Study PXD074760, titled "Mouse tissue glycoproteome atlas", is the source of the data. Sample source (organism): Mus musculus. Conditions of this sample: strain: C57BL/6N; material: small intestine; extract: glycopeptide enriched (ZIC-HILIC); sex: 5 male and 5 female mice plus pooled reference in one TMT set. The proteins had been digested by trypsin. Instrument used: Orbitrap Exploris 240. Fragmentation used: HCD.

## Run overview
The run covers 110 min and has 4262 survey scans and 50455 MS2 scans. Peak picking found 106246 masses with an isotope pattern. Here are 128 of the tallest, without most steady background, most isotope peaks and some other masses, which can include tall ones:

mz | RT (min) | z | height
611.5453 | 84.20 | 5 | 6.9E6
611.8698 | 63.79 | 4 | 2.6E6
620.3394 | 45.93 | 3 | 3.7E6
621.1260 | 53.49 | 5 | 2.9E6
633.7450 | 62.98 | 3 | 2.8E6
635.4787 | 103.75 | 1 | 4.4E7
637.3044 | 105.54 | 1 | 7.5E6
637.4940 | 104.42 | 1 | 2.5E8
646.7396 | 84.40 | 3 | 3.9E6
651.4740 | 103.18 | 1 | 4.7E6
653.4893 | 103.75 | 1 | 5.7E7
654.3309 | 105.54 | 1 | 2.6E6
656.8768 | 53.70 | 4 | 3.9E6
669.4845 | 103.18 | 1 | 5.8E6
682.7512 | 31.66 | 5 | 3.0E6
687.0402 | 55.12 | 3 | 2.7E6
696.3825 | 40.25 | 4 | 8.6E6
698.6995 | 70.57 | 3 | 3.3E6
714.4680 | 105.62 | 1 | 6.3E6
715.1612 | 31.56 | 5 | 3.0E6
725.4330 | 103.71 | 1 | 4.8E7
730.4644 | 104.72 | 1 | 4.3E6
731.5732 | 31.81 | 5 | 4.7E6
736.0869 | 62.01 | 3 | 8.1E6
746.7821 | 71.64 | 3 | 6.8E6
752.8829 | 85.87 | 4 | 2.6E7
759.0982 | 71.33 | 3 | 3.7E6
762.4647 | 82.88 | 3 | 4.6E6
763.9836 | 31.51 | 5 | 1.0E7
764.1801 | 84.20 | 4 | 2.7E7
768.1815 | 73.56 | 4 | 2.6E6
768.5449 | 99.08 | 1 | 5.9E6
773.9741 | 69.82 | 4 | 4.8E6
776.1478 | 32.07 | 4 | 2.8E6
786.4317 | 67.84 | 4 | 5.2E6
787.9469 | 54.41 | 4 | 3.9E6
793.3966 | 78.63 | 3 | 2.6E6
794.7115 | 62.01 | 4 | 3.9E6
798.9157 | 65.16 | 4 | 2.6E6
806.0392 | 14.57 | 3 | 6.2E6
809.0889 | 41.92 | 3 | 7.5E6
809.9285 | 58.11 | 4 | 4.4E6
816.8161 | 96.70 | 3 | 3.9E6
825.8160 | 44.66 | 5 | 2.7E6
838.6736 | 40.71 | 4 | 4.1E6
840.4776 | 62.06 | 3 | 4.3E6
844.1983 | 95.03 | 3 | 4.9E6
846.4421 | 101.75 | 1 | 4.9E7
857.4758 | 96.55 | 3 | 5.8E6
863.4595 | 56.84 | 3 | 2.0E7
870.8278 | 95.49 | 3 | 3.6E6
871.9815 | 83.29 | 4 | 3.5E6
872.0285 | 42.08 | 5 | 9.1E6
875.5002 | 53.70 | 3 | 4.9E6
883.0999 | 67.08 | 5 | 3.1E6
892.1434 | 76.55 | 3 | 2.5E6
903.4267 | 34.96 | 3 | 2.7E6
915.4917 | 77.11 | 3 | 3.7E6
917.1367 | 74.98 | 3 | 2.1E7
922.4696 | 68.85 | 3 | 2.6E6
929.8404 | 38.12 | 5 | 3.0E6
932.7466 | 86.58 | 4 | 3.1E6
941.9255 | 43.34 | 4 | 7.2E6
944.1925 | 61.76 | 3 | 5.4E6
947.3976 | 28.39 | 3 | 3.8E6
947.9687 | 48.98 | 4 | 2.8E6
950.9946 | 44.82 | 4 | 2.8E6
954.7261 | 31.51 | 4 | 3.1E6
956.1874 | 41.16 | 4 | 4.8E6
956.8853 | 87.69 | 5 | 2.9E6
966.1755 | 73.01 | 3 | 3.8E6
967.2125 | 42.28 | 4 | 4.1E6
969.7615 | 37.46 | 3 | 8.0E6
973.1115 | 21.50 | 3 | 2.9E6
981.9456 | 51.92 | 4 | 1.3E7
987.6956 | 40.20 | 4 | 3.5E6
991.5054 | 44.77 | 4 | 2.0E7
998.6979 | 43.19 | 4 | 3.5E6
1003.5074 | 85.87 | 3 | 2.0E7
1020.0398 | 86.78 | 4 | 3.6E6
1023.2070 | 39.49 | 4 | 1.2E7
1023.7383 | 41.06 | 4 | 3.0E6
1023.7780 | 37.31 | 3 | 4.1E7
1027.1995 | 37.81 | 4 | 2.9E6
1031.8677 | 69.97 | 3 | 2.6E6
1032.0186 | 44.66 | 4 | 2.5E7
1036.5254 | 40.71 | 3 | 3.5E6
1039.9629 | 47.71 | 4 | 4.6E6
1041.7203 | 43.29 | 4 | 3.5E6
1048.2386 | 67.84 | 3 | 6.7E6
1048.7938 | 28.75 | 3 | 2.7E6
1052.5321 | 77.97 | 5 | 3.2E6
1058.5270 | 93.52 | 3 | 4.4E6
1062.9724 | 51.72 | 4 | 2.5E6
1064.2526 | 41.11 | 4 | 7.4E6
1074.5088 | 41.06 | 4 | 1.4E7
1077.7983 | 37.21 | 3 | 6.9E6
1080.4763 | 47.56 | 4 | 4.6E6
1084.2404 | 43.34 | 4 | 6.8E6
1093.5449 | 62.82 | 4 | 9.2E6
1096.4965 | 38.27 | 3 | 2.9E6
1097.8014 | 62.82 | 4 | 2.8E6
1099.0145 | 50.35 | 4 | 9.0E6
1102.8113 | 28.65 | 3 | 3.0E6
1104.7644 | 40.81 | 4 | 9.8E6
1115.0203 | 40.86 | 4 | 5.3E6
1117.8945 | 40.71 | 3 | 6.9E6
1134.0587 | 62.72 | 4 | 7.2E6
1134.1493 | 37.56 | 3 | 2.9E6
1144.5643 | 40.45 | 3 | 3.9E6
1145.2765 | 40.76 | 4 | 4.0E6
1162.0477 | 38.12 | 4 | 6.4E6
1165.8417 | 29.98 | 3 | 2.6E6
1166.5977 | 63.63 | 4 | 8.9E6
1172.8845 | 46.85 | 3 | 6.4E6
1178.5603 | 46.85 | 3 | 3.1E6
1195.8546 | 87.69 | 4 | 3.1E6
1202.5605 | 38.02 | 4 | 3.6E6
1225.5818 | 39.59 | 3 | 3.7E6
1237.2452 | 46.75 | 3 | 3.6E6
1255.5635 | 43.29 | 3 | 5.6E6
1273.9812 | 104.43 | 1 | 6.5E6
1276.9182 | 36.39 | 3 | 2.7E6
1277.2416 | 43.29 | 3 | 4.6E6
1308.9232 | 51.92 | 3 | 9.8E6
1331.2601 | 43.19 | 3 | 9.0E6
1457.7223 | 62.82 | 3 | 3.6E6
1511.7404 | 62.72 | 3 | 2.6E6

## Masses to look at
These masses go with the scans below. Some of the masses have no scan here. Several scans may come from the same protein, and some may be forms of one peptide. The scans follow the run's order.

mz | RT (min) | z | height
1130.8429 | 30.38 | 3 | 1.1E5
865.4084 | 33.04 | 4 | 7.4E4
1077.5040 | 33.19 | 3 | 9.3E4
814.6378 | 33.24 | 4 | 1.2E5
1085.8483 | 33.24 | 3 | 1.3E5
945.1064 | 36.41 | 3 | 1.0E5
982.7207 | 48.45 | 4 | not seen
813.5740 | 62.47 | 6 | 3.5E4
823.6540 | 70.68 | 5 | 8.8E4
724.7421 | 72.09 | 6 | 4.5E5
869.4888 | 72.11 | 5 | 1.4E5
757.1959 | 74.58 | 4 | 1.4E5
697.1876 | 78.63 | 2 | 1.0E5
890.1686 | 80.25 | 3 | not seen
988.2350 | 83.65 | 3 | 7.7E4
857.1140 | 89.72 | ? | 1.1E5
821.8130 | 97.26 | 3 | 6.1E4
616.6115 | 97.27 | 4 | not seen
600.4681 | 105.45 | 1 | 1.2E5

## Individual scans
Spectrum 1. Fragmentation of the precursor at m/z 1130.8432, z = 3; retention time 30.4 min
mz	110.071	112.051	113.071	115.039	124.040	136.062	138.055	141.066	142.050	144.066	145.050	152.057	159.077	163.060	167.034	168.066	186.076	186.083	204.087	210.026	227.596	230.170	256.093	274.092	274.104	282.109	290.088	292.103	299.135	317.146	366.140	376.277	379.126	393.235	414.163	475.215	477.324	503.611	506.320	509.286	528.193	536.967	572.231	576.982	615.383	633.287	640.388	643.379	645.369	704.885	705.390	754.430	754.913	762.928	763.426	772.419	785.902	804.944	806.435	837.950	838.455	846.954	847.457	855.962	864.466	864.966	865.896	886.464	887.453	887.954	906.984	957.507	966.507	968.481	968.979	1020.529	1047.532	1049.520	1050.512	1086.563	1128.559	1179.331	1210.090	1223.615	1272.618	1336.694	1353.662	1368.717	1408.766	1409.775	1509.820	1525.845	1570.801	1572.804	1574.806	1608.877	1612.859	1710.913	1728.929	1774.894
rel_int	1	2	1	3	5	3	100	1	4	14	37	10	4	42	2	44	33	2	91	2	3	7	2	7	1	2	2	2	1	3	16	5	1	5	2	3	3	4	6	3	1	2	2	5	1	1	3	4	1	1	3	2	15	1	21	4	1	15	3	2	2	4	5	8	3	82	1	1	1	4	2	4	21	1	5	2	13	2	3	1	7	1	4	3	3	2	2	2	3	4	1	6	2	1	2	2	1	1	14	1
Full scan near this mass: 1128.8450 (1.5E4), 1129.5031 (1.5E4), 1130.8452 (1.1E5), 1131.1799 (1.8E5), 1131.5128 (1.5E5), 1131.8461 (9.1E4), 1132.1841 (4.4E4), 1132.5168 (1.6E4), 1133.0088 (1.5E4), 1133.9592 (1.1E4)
Possible peptides:
#1 [TMT6plex]-YIHENYTK[TMT6plex], glycosylated (about 1865 Da of glycan, composition uncertain) (confidence 90%)
Fragment matches:
Imm-H: 110.07
oxonium HexNAc fragment: 138.06
oxonium HexNAc fragment: 144.07
oxonium HexNAc-2H2O: 168.07
oxonium HexNAc-H2O: 186.08
oxonium HexNAc: 204.09
intact tag: 230.17
oxonium HexHexNAc: 366.14
y1: 376.28
b1: 393.24
y2: 477.32
b2: 506.32
Y0 3+: 509.29
oxonium Hex2HexNAc: 528.19
Y1 3+: 576.98
a3: 615.38
y3: 640.39
b3: 643.38
y4: 754.43
Y0 2+: 763.43
b4: 772.42
Y1 2+: 864.97
b5: 886.46
Y2 2+: 966.51
y6: 1020.53
Y3 2+: 1047.53
b6: 1049.52
Y4 2+: 1128.56
Y0: 1525.85
Y1: 1728.93

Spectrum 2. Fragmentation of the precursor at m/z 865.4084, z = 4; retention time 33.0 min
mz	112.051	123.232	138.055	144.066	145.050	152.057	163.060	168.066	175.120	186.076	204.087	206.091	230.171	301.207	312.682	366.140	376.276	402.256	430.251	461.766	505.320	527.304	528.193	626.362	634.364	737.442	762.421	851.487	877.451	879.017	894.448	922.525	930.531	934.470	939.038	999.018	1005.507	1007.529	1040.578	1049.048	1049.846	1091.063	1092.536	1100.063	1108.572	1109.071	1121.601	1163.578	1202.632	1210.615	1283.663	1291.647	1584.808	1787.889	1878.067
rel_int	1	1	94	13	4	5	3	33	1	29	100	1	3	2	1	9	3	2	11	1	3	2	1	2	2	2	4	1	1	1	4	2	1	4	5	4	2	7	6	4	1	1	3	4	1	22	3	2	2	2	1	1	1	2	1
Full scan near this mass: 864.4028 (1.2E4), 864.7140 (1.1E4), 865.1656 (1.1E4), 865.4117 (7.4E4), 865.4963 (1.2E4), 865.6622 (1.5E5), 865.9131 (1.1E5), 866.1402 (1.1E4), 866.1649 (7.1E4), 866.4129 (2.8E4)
Possible peptides:
#1 [TMT6plex]-AEPPLNASAGDQEEK[TMT6plex] carrying about 1445 Da of N-glycan of unsettled composition (confidence 90%)
Fragment matches:
oxonium HexNAc fragment: 138.06
oxonium HexNAc fragment: 144.07
oxonium HexNAc-2H2O: 168.07
oxonium HexNAc-H2O: 186.08
oxonium HexNAc: 204.09
intact tag: 230.17
b1: 301.21
oxonium HexHexNAc: 366.14
y1: 376.28
a2: 402.26
b2: 430.25
y2: 505.32
b3: 527.30
oxonium Hex2HexNAc: 528.19
y3: 634.36
b5: 737.44
y4: 762.42
b6: 851.49
y5: 877.45
b7: 922.53
y6: 934.47
y7: 1005.51
Y0 2+: 1007.53
y8: 1092.54
Y1 2+: 1109.07
y9: 1163.58
Y2 2+: 1210.62
Y3 2+: 1291.65
y13: 1584.81

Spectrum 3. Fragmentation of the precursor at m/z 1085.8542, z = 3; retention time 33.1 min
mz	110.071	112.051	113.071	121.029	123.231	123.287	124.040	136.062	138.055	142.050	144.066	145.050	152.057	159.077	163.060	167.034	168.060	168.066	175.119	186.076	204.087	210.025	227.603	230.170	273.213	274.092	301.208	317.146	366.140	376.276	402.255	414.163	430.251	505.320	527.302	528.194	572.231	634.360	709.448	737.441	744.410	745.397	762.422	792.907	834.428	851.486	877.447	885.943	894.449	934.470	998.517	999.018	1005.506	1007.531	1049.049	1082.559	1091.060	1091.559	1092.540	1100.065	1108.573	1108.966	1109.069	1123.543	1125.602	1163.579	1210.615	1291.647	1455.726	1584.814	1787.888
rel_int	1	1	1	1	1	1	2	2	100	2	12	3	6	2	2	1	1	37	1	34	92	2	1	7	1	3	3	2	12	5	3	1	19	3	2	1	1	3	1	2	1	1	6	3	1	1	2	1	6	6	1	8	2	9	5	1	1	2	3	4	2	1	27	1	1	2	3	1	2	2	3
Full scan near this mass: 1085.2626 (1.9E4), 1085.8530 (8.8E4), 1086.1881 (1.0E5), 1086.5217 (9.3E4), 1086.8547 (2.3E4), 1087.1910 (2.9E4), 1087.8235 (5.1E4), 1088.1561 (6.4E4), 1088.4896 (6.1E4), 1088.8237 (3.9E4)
Possible peptides:
#1 [TMT6plex]-AEPPLNASAGDQEEK[TMT6plex], glycosylated (about 1241 Da of glycan, composition uncertain) (confidence 90%)
Fragment matches:
oxonium HexNAc fragment: 138.06
oxonium HexNAc fragment: 144.07
int. AS: 159.08
oxonium HexNAc-2H2O: 168.07
oxonium HexNAc-H2O: 186.08
oxonium HexNAc: 204.09
intact tag: 230.17
a1: 273.21
b1: 301.21
oxonium HexHexNAc: 366.14
y1: 376.28
a2: 402.26
b2: 430.25
y2: 505.32
b3: 527.30
oxonium Hex2HexNAc: 528.19
y3: 634.36
a5: 709.45
b5: 737.44
y4-H2O: 744.41
y4-NH3: 745.40
y4: 762.42
y13 2+: 792.91
b6: 851.49
y5: 877.45
y6: 934.47
y7: 1005.51
Y0 2+: 1007.53
y8: 1092.54
Y1 2+: 1109.07
y9: 1163.58
Y2 2+: 1210.62
Y3 2+: 1291.65
y13: 1584.81

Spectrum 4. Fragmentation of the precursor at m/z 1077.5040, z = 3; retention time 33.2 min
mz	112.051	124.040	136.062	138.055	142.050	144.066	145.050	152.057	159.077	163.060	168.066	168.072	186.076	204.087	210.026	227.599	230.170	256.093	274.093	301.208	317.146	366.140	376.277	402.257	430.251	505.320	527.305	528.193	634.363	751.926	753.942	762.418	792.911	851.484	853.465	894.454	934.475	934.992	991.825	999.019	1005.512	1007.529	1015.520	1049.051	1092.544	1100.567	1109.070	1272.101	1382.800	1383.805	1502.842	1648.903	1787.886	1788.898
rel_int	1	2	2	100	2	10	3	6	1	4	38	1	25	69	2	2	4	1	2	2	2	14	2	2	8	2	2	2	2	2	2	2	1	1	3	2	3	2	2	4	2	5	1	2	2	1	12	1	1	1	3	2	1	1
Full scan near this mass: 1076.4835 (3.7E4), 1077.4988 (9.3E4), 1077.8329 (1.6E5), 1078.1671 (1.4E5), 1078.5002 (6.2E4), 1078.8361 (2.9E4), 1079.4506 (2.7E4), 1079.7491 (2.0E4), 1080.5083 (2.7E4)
Possible peptides:
#1 [TMT6plex]-AEPPLNASAGDQEEK[TMT6plex] carrying about 1216 Da of N-glycan of unsettled composition (confidence 90%)
Fragment matches:
oxonium HexNAc fragment: 138.06
oxonium HexNAc fragment: 144.07
int. AS: 159.08
oxonium HexNAc-2H2O: 168.07
oxonium HexNAc-H2O: 186.08
oxonium HexNAc: 204.09
intact tag: 230.17
b1: 301.21
oxonium HexHexNAc: 366.14
y1: 376.28
a2: 402.26
b2: 430.25
y2: 505.32
b3: 527.31
oxonium Hex2HexNAc: 528.19
y3: 634.36
y4: 762.42
y13 2+: 792.91
b6: 851.48
y6: 934.48
y7: 1005.51
Y0 2+: 1007.53
y8: 1092.54
Y1 2+: 1109.07

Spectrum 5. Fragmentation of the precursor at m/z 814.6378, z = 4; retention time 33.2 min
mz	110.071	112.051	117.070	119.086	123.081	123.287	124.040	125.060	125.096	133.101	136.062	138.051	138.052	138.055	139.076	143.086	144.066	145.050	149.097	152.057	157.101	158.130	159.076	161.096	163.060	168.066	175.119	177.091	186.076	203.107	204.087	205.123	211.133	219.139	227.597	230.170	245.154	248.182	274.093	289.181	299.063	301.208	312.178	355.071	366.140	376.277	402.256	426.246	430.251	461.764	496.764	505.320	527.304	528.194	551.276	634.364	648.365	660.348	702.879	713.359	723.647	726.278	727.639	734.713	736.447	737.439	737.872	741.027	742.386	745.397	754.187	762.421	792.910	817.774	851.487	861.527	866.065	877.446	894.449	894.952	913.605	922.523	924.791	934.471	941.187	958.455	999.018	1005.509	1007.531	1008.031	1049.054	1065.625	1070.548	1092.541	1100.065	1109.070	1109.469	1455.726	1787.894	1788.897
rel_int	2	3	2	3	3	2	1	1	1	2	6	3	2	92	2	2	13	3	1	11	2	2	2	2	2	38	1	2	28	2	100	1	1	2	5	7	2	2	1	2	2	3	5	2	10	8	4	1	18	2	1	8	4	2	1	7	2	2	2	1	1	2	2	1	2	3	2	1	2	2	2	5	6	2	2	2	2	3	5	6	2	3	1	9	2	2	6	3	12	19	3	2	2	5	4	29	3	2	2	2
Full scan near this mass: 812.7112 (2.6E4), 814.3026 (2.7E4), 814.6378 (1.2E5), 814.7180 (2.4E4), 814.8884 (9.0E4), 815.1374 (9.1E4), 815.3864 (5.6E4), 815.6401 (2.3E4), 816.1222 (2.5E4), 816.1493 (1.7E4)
Possible peptides:
#1 [TMT6plex]-AEPPLNASAGDQEEK[TMT6plex] with an N-glycan of about 1241 Da, composition not settled (confidence 90%)
Fragment matches:
oxonium HexNAc fragment: 138.06
oxonium HexNAc fragment: 144.07
int. AS: 159.08
oxonium HexNAc-2H2O: 168.07
oxonium HexNAc-H2O: 186.08
oxonium HexNAc: 204.09
intact tag: 230.17
b1: 301.21
oxonium HexHexNAc: 366.14
y1: 376.28
a2: 402.26
b2: 430.25
y2: 505.32
b3: 527.30
oxonium Hex2HexNAc: 528.19
y3: 634.36
b5: 737.44
y4-NH3: 745.40
y4: 762.42
y13 2+: 792.91
b6: 851.49
y5: 877.45
b7: 922.52
y6: 934.47
y7: 1005.51
Y0 2+: 1007.53
Y0 2+ isotope: 1008.03
y8: 1092.54
Y1 2+: 1109.07

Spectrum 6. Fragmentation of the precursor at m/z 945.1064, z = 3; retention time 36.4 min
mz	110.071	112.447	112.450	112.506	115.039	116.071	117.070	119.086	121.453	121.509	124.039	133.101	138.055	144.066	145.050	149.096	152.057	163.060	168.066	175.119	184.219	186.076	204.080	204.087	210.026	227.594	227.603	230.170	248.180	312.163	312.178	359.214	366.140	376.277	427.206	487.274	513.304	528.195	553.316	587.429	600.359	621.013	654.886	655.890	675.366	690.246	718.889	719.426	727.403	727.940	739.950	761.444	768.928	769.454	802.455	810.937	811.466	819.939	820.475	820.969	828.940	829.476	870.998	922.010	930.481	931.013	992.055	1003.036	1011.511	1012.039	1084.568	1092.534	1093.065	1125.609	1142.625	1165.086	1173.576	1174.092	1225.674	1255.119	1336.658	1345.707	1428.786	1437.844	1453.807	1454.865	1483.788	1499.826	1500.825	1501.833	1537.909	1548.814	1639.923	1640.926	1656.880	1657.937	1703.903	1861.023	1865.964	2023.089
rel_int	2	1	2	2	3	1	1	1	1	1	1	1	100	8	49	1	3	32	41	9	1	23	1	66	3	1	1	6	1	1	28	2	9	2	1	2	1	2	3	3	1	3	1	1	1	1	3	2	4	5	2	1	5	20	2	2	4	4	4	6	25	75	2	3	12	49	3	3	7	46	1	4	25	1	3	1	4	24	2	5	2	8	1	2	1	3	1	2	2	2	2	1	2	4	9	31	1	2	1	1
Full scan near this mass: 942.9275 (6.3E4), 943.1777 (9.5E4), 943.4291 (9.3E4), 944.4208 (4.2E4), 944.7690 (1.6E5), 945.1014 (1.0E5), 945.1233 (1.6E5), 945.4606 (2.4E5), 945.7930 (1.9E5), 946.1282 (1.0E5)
Possible peptides:
#1 [TMT6plex]-EQINISLDHR plus an N-glycan near 1379 Da; its composition is open, taking the precursor as the M+1 isotope peak (confidence 90%)
Fragment matches:
Imm-H: 110.07
oxonium HexNAc fragment: 138.06
oxonium HexNAc fragment: 144.07
oxonium HexNAc-2H2O: 168.07
y1: 175.12
oxonium HexNAc-H2O: 186.08
oxonium HexNAc: 204.09
intact tag: 230.17
y2: 312.18
b1: 359.21
oxonium HexHexNAc: 366.14
y3: 427.21
b2: 487.27
oxonium Hex2HexNAc: 528.20
b3: 600.36
Y0 2+: 727.40
Y1 2+: 828.94
Y2 2+: 930.48
Y3 2+: 1011.51
Y4 2+: 1092.53
b8-NH3: 1125.61
b8: 1142.63
Y5 2+: 1173.58
Y0: 1453.81
Y1: 1656.88

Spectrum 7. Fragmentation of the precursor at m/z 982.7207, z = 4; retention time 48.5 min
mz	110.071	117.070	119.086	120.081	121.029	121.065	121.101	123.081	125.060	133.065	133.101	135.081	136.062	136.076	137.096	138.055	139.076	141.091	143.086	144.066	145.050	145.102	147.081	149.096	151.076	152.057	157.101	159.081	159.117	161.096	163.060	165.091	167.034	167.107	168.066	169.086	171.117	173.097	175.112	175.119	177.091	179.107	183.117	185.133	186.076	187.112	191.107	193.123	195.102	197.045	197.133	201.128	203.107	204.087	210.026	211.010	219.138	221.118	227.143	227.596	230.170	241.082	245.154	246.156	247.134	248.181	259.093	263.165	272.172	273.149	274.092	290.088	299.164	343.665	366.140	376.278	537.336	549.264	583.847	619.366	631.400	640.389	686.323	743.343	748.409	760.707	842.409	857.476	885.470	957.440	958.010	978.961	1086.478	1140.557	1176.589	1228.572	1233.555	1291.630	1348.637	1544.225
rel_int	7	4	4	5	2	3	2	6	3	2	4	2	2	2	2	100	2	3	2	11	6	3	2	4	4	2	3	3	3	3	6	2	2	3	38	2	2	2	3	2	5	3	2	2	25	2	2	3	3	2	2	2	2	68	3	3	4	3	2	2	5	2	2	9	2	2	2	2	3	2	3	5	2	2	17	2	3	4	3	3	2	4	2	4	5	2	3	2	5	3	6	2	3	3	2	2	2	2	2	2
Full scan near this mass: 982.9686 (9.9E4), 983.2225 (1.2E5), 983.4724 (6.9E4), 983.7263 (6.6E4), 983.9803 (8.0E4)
Possible peptides:
#1 [TMT6plex]-FLEEHPGGEEVLREQAGGDATENFEDVGHSTDAR (confidence 90%)
Fragment matches:
Imm-H: 110.07
Imm-F: 120.08
y1: 175.12
intact tag: 230.17
y2: 246.16
y6 2+: 343.67
y5: 549.26
b3: 619.37
y6: 686.32
y7: 743.34
b4: 748.41
b19 3+: 760.71
y8: 842.41
a5: 857.48
b5: 885.47
y9: 957.44
y10: 1086.48
b19 2+: 1140.56
y11: 1233.56

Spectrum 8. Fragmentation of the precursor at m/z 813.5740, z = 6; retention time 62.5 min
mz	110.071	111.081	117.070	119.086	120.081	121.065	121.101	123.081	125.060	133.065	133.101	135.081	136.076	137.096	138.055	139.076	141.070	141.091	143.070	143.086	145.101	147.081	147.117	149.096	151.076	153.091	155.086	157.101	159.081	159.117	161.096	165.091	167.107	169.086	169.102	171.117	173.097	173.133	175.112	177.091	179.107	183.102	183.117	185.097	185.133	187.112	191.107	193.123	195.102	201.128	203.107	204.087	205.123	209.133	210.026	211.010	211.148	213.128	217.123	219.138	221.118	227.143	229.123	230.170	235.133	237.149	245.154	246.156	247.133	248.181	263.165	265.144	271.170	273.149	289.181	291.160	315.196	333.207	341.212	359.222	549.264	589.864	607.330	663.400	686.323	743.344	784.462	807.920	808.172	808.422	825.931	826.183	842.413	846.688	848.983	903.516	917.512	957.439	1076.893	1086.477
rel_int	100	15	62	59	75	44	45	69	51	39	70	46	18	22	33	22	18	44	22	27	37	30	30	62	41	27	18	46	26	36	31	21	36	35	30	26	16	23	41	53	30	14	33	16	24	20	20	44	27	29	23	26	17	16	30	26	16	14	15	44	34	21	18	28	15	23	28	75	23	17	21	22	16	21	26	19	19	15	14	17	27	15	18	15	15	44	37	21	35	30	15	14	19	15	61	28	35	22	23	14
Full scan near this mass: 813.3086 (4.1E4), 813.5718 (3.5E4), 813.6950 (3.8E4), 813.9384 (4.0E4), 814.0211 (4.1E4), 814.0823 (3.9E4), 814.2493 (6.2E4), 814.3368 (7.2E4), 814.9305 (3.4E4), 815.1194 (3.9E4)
Against scan 7, this peptide measures about 948.55 Da heavier. Recurring here: that scan's y2, y5, y6, y7, y8, y9 and y10. Shifted by that mass, divided by the ion's charge: scan 7's b19 3+ to 1076.89 (b25 3+ here).
Possible peptides:
#1 [TMT6plex]-VYDLTK[TMT6plex]FLEEHPGGEEVLREQAGGDATENFEDVGHSTDAR (confidence 90%)
Fragment matches:
Imm-H: 110.07
Imm-F: 120.08
Imm-Y: 136.08
intact tag: 230.17
y2: 246.16
y5: 549.26
b6 2+: 589.86
b3: 607.33
b7 2+: 663.40
y6: 686.32
y7: 743.34
b9 2+: 784.46
y8: 842.41
b10 2+: 848.98
b11 2+: 917.51
y9: 957.44
b25 3+: 1076.89
y10: 1086.48

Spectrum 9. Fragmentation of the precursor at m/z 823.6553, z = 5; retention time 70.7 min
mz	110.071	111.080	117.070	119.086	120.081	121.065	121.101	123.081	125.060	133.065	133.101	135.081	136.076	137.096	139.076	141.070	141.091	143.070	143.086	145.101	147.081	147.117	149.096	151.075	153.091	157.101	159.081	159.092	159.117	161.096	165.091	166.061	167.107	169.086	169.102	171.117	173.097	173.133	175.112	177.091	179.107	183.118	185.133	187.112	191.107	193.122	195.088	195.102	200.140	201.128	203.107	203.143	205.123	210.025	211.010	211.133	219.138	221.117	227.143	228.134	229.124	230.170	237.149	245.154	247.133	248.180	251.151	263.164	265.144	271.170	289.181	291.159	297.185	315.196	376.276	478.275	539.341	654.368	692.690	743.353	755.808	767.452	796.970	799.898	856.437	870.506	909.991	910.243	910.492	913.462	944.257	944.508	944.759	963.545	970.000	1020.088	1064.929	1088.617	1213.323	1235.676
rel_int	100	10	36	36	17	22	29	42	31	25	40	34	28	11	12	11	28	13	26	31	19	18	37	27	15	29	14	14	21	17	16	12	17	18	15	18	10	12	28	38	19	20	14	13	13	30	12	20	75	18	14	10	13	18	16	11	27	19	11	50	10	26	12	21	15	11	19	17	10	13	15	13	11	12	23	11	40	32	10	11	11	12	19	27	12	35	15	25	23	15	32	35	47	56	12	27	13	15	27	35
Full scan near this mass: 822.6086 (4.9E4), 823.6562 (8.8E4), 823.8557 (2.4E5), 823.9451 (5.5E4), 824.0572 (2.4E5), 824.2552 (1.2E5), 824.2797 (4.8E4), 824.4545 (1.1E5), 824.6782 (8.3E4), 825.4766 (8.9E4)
Possible peptides:
#1 NIIHGSDSVESAEK[TMT6plex]EIHLWFK[TMT6plex]PEELIDYK[TMT6plex] (confidence 90%)
Fragment matches:
Imm-H: 110.07
Imm-F: 120.08
Imm-Y: 136.08
Imm-W: 159.09
a2: 200.14
b2: 228.13
intact tag: 230.17
y1: 376.28
b4: 478.28
y2: 539.34
y3: 654.37
b17 3+: 692.69
y4: 767.45
y9 2+: 796.97
y10 2+: 870.51
b15 2+: 913.46
y11 2+: 963.55
b16 2+: 970.00
y12 2+: 1020.09
y13 2+: 1088.62
y8: 1235.68

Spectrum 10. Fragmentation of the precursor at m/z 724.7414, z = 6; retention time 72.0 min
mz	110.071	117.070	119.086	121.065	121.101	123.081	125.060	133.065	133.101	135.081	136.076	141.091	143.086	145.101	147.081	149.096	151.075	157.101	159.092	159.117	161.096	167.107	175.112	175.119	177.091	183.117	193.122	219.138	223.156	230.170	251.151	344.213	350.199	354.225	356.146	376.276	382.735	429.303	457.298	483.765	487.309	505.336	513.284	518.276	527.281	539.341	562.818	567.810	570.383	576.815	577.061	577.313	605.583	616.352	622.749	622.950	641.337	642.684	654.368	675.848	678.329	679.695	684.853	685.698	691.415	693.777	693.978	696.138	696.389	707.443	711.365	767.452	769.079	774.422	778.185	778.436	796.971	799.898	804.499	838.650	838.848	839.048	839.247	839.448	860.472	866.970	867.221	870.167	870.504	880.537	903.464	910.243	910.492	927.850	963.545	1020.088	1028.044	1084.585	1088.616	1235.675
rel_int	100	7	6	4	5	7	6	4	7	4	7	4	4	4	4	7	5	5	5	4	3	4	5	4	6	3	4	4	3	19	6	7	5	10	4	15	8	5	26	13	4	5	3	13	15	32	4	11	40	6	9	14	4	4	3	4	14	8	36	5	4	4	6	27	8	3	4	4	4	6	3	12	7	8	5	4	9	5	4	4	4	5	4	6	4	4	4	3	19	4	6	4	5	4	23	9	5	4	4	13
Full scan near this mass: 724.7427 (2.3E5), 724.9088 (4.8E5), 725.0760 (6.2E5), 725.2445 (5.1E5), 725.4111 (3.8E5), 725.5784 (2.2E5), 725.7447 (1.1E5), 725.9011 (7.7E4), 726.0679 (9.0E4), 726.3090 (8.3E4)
Against scan 9, this peptide measures about 229.16 Da heavier. Recurring here: scan 9's y3, y4, y8, y9 2+, y10 2+, y11 2+, y12 2+ and y13 2+. Shifted by that mass, divided by the ion's charge: scan 9's b2 to 457.30, b4 to 707.44, b15 2+ to 1028.04, b16 2+ to 1084.59, b17 3+ to 769.08.
Possible peptides:
#1 [TMT6plex]-NIIHGSDSVESAEK[TMT6plex]EIHLWFK[TMT6plex]PEELIDYK[TMT6plex] (confidence 99%)
Fragment matches:
Imm-H: 110.07
Imm-Y: 136.08
Imm-W: 159.09
int. IH-CO: 223.16
intact tag: 230.17
int. IH: 251.15
b1: 344.21
b4 2+: 354.23
int. PEE: 356.15
y1: 376.28
b5 2+: 382.74
a2: 429.30
b2: 457.30
b7 2+: 483.77
int. EK[TMT6plex]: 487.31
int. FK[TMT6plex]: 505.34
b8-H2O 2+: 518.28
b8 2+: 527.28
y2: 539.34
b9-H2O 2+: 567.81
b3: 570.38
b9 2+: 576.82
int. EK[TMT6plex]E: 616.35
b10 2+: 641.34
b14 3+: 642.68
y3: 654.37
b11-H2O 2+: 675.85
b11 2+: 684.85
b15 3+: 685.70
int. WFK[TMT6plex]: 691.42
b4: 707.44
b12-H2O 2+: 711.37
y4: 767.45
b17 3+: 769.08
y9 2+: 796.97
int. LWFK[TMT6plex]: 804.50
y10 2+: 870.50
y5: 880.54
y11 2+: 963.55
y12 2+: 1020.09
b15 2+: 1028.04
b16 2+: 1084.59
y13 2+: 1088.62
y8: 1235.68

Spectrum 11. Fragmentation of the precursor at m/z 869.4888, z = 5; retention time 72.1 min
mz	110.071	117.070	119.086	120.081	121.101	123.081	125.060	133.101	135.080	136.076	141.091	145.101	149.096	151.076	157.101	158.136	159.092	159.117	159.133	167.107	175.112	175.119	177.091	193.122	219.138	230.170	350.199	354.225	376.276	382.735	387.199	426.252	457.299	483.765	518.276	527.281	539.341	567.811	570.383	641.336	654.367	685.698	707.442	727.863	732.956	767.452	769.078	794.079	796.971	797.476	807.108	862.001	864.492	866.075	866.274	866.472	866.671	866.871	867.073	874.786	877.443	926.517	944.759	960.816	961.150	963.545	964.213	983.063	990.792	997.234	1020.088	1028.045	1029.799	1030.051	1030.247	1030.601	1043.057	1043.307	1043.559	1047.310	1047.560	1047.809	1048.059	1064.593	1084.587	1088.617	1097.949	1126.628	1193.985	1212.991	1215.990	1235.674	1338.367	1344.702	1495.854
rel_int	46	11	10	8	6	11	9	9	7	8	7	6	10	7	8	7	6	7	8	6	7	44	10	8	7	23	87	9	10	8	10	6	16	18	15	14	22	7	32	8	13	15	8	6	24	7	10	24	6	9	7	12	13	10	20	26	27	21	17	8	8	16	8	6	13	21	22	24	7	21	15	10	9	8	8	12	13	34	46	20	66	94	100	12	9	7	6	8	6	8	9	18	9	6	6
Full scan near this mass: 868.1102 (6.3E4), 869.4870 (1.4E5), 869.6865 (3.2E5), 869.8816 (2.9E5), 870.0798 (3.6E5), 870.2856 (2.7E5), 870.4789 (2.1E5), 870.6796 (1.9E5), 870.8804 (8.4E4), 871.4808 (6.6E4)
The same neutral mass as scan 10, in a different charge state and at about the same time. Recurring here: that scan's y2, y3, y4, y8, y9 2+, y11 2+, y12 2+ and y13 2+.
Possible peptides:
#1 [TMT6plex]-NIIHGSDSVESAEK[TMT6plex]EIHLWFK[TMT6plex]PEELIDYK[TMT6plex] (confidence 99%)
Fragment matches:
Imm-H: 110.07
Imm-F: 120.08
Imm-Y: 136.08
Imm-W: 159.09
intact tag: 230.17
b4 2+: 354.23
y1: 376.28
b5 2+: 382.74
b6 2+: 426.25
b2: 457.30
b7 2+: 483.77
b8-H2O 2+: 518.28
b8 2+: 527.28
y2: 539.34
b9-H2O 2+: 567.81
b3: 570.38
b10 2+: 641.34
y3: 654.37
b15 3+: 685.70
b4: 707.44
y4: 767.45
b17 3+: 769.08
y9 2+: 796.97
y9 2+ isotope: 797.48
precursor-NH3 5+: 866.08
precursor-NH3 5+ isotope: 866.27
precursor-NH3 5+ 2nd isotope: 866.47
precursor-NH3 5+ 3rd isotope: 866.67
y11 2+: 963.55
y12 2+: 1020.09
b15 2+: 1028.05
y20 3+: 1064.59
b16 2+: 1084.59
y13 2+: 1088.62
y22 3+: 1126.63
y24 3+: 1193.99
y25 3+: 1212.99
y8: 1235.67

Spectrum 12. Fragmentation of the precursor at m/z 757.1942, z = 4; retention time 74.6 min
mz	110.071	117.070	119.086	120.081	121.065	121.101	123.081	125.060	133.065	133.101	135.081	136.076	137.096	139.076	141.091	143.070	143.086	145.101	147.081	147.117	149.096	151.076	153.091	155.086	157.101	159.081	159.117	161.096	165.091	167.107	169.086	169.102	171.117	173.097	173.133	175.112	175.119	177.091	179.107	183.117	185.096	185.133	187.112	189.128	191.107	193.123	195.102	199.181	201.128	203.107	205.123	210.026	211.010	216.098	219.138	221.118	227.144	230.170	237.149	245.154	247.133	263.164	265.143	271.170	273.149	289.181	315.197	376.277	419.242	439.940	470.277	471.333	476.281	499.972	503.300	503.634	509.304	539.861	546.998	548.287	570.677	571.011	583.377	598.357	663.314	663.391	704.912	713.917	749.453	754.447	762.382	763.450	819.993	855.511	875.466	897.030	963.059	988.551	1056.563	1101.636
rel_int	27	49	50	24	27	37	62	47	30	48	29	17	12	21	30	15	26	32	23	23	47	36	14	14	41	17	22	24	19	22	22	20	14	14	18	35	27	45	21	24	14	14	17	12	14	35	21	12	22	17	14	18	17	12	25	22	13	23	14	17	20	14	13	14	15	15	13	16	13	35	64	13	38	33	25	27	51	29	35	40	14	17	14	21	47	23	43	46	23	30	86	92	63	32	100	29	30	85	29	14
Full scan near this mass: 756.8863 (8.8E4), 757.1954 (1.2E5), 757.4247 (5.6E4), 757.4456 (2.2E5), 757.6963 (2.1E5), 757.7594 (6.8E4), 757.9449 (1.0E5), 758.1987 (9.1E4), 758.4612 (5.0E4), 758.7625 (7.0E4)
Possible peptides:
#1 [TMT6plex]-K[TMT6plex]QLLHSC[Carbamidomethyl]TVIATNILLVDEIMR (confidence 99%)
Fragment matches:
Imm-H: 110.07
y1: 175.12
intact tag: 230.17
y3: 419.24
b4 2+: 471.33
b8 3+: 476.28
b9 3+: 509.30
b5 2+: 539.86
b10 3+: 547.00
y4: 548.29
b11 3+: 570.68
b11 3+ isotope: 571.01
b6 2+: 583.38
y5: 663.31
b7 2+: 663.39
b8-H2O 2+: 704.91
b8 2+: 713.92
b9-H2O 2+: 754.45
y6: 762.38
b9 2+: 763.45
b10 2+: 819.99
b11 2+: 855.51
y7: 875.47
b12-H2O 2+: 897.03
b13 2+: 963.06
y8: 988.55
y9: 1101.64

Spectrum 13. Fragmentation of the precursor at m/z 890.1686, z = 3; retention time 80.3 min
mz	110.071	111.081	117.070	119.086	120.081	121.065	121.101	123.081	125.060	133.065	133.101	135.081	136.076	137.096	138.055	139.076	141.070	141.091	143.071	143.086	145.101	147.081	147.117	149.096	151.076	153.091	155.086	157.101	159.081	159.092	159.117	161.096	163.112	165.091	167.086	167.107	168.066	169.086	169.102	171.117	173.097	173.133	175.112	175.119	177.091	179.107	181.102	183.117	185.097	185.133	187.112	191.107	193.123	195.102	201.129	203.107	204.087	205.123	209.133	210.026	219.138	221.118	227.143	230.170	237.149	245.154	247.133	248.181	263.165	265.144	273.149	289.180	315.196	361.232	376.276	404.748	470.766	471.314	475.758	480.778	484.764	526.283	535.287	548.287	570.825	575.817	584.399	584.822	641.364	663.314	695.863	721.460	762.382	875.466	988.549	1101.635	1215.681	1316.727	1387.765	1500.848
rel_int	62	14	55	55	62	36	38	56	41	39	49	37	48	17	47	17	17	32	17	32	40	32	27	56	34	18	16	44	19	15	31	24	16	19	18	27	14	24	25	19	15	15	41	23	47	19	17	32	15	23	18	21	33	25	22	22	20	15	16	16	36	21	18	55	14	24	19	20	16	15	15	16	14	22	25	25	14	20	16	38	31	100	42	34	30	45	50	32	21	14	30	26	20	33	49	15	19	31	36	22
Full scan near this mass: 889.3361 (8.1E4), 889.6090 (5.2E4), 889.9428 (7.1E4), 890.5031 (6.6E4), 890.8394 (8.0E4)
Compared with scan 12, the neutral mass is about 357.26 Da lighter. Recurring here: scan 12's y1, y4, y5, y6, y7, y8 and y9. Moved by the same mass, divided by the ion's charge: that scan's b5 2+ to 361.23 (b4 2+ here), b6 2+ to 404.75 (b5 2+ here), b7 2+ to 484.76 (b6 2+ here), b8 2+ to 535.29 (b7 2+ here), b9 2+ to 584.82 (b8 2+ here).
Possible peptides:
#1 [TMT6plex]-QLLHSC[Carbamidomethyl]TVIATNILLVDEIMR (confidence 99%)
Fragment matches:
Imm-H: 110.07
y1: 175.12
intact tag: 230.17
b4 2+: 361.23
b5 2+: 404.75
b2: 471.31
b6-H2O 2+: 475.76
b6 2+: 484.76
b7-H2O 2+: 526.28
b7 2+: 535.29
y4: 548.29
b8-H2O 2+: 575.82
b3: 584.40
b8 2+: 584.82
b9 2+: 641.36
y5: 663.31
b4: 721.46
y6: 762.38
y7: 875.47
y8: 988.55
y9: 1101.64
y10: 1215.68
y11: 1316.73
y12: 1387.77
y13: 1500.85

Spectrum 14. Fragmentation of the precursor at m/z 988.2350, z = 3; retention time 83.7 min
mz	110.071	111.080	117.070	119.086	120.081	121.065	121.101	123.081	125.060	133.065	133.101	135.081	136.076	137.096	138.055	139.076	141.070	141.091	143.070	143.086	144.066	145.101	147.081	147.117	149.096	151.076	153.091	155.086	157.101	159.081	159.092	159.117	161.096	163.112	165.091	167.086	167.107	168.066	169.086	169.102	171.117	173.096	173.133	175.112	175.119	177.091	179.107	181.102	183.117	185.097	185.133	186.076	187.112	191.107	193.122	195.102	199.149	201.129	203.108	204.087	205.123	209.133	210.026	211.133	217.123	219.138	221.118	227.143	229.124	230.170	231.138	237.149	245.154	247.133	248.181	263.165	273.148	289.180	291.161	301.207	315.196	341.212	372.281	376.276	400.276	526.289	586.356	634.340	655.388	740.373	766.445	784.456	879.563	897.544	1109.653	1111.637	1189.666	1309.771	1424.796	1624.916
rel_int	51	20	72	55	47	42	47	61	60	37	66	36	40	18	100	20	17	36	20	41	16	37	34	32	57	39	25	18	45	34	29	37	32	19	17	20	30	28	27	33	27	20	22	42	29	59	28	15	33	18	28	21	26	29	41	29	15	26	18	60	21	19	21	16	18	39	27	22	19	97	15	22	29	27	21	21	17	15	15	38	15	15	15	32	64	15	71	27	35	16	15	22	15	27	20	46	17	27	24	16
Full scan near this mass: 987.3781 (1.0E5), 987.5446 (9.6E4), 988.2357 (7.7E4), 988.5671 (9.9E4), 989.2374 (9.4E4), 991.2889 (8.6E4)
Possible peptides:
#1 [TMT6plex]-AVWPTLVDINSLDSLTEAYK[TMT6plex]LR (confidence 99%)
Fragment matches:
Imm-Y: 136.08
Imm-W: 159.09
y1: 175.12
intact tag: 230.17
b1: 301.21
a2: 372.28
b2: 400.28
b3: 586.36
y9 2+: 655.39
b5-H2O: 766.45
b5: 784.46
y5: 879.56
b6: 897.54
y7: 1109.65
b8: 1111.64
y9: 1309.77
y10: 1424.80
y12: 1624.92

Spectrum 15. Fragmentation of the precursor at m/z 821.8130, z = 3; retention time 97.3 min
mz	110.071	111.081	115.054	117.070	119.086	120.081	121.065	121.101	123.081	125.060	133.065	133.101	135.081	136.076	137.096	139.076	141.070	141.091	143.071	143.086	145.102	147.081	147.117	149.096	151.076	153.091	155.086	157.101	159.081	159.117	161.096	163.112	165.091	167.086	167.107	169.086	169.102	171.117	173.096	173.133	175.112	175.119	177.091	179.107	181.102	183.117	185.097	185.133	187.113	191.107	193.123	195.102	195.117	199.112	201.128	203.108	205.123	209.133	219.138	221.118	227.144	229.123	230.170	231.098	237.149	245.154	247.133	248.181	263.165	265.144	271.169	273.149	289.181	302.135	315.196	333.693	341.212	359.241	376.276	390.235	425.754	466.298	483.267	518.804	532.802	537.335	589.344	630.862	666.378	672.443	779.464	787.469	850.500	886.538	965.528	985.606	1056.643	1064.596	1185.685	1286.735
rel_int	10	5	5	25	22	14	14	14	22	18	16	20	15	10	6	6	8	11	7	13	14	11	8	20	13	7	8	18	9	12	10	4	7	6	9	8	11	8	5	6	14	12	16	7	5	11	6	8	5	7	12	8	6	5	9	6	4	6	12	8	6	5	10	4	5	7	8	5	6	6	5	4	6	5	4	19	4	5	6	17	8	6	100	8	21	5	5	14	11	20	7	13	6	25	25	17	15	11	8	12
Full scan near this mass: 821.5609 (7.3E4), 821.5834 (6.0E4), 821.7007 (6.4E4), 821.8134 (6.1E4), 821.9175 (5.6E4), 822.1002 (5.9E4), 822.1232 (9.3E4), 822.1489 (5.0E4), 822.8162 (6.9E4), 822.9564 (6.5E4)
Possible peptides:
#1 [TMT6plex]-VHAELADVLTEAVVDSILAIR (confidence 99%)
Fragment matches:
Imm-H: 110.07
y1: 175.12
intact tag: 230.17
int. TEA: 302.14
b4 2+: 333.69
y3: 359.24
b5 2+: 390.24
b6 2+: 425.75
b2: 466.30
b7 2+: 483.27
b8 2+: 532.80
b3: 537.34
b9 2+: 589.34
b10-H2O 2+: 630.86
b4: 666.38
y6: 672.44
b5: 779.46
y7: 787.47
b6: 850.50
y8: 886.54
b7: 965.53
y9: 985.61
y10: 1056.64
b8: 1064.60
y11: 1185.69
y12: 1286.74

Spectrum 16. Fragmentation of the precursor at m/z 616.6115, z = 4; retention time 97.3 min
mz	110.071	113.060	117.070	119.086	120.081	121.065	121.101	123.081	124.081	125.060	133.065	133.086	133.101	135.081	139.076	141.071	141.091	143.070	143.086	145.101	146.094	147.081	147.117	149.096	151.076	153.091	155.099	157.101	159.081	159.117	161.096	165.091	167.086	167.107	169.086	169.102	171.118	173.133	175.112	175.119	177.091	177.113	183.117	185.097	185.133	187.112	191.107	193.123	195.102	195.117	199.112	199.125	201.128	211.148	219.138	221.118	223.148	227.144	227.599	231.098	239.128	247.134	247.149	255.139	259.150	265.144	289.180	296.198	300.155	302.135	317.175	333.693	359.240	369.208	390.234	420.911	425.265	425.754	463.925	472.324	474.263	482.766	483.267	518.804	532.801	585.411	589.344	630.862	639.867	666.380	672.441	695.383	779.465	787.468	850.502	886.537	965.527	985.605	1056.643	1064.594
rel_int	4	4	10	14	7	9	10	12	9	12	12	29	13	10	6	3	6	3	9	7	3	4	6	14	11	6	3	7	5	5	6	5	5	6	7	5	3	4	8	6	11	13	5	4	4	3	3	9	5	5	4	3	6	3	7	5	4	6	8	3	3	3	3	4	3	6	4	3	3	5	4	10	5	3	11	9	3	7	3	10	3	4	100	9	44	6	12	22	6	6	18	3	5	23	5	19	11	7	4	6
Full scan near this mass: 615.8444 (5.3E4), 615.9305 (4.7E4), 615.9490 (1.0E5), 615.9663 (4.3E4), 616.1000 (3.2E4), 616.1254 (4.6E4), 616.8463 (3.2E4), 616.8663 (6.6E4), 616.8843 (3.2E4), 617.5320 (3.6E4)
The same neutral mass as scan 15, in a different charge state and at about the same time. Shared peaks include that scan's b9 2+, y1, y3, y6, y7, y8, y9 and y10.
Possible peptides:
#1 [TMT6plex]-VHAELADVLTEAVVDSILAIR (confidence 99%)
Fragment matches:
Imm-H: 110.07
y1: 175.12
int. TE: 231.10
int. LAD: 300.16
int. TEA: 302.14
b4 2+: 333.69
y3: 359.24
b5 2+: 390.23
b6 2+: 425.75
y4: 472.32
b7-H2O 2+: 474.26
b7 2+: 483.27
b8 2+: 532.80
y5: 585.41
b9 2+: 589.34
b10-H2O 2+: 630.86
b10 2+: 639.87
b4: 666.38
y6: 672.44
b11-H2O 2+: 695.38
b5: 779.47
y7: 787.47
b6: 850.50
y8: 886.54
b7: 965.53
y9: 985.61
y10: 1056.64
b8: 1064.59

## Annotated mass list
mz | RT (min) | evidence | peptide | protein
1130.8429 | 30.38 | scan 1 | [TMT6plex]-YIHENYTK[TMT6plex] plus an N-glycan near 1865 Da; its composition is open | Plod1
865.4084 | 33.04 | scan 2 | [TMT6plex]-AEPPLNASAGDQEEK[TMT6plex] with an N-glycan of about 1445 Da, composition not settled | Hyou1
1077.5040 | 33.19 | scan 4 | [TMT6plex]-AEPPLNASAGDQEEK[TMT6plex] plus an N-glycan near 1216 Da; its composition is open | Hyou1
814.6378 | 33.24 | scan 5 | [TMT6plex]-AEPPLNASAGDQEEK[TMT6plex], glycosylated (about 1241 Da of glycan, composition uncertain) | Hyou1
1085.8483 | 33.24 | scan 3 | [TMT6plex]-AEPPLNASAGDQEEK[TMT6plex] with an N-glycan of about 1241 Da, composition not settled | Hyou1
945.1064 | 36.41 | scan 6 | [TMT6plex]-EQINISLDHR carrying about 1379 Da of N-glycan of unsettled composition, taking the precursor as the M+1 isotope peak | Plod1
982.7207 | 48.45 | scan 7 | [TMT6plex]-FLEEHPGGEEVLREQAGGDATENFEDVGHSTDAR | Cyb5a
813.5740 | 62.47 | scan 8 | [TMT6plex]-VYDLTK[TMT6plex]FLEEHPGGEEVLREQAGGDATENFEDVGHSTDAR | Cyb5a
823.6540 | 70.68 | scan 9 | NIIHGSDSVESAEK[TMT6plex]EIHLWFK[TMT6plex]PEELIDYK[TMT6plex] | Nme2
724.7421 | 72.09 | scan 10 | [TMT6plex]-NIIHGSDSVESAEK[TMT6plex]EIHLWFK[TMT6plex]PEELIDYK[TMT6plex] | Nme2
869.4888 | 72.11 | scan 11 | [TMT6plex]-NIIHGSDSVESAEK[TMT6plex]EIHLWFK[TMT6plex]PEELIDYK[TMT6plex] | Nme2
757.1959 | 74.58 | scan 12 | [TMT6plex]-K[TMT6plex]QLLHSC[Carbamidomethyl]TVIATNILLVDEIMR | Cct6a
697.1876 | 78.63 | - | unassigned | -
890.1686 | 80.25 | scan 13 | [TMT6plex]-QLLHSC[Carbamidomethyl]TVIATNILLVDEIMR | Cct6a
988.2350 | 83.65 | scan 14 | [TMT6plex]-AVWPTLVDINSLDSLTEAYK[TMT6plex]LR | Acox1
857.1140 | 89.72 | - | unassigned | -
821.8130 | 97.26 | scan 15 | [TMT6plex]-VHAELADVLTEAVVDSILAIR | Cct6a
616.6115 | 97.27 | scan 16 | [TMT6plex]-VHAELADVLTEAVVDSILAIR | Cct6a
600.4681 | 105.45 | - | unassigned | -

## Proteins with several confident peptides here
- Scans 1 and 6: 2 peptides of Procollagen-lysine,2-oxoglutarate 5-dioxygenase 1 (Plod1, Q9R0E2). These scans cover residues 195-204 and 535-542 of its 728 residues.
- Scans 7 and 8: 2 peptides of Cytochrome b5 (Cyb5a, P56395). These scans cover residues 34-73 of its 134 residues.
- Scans 12, 13, 15 and 16: 3 peptides of T-complex protein 1 subunit zeta (Cct6a, P80317). These scans cover residues 160-180 and 502-523 of its 531 residues.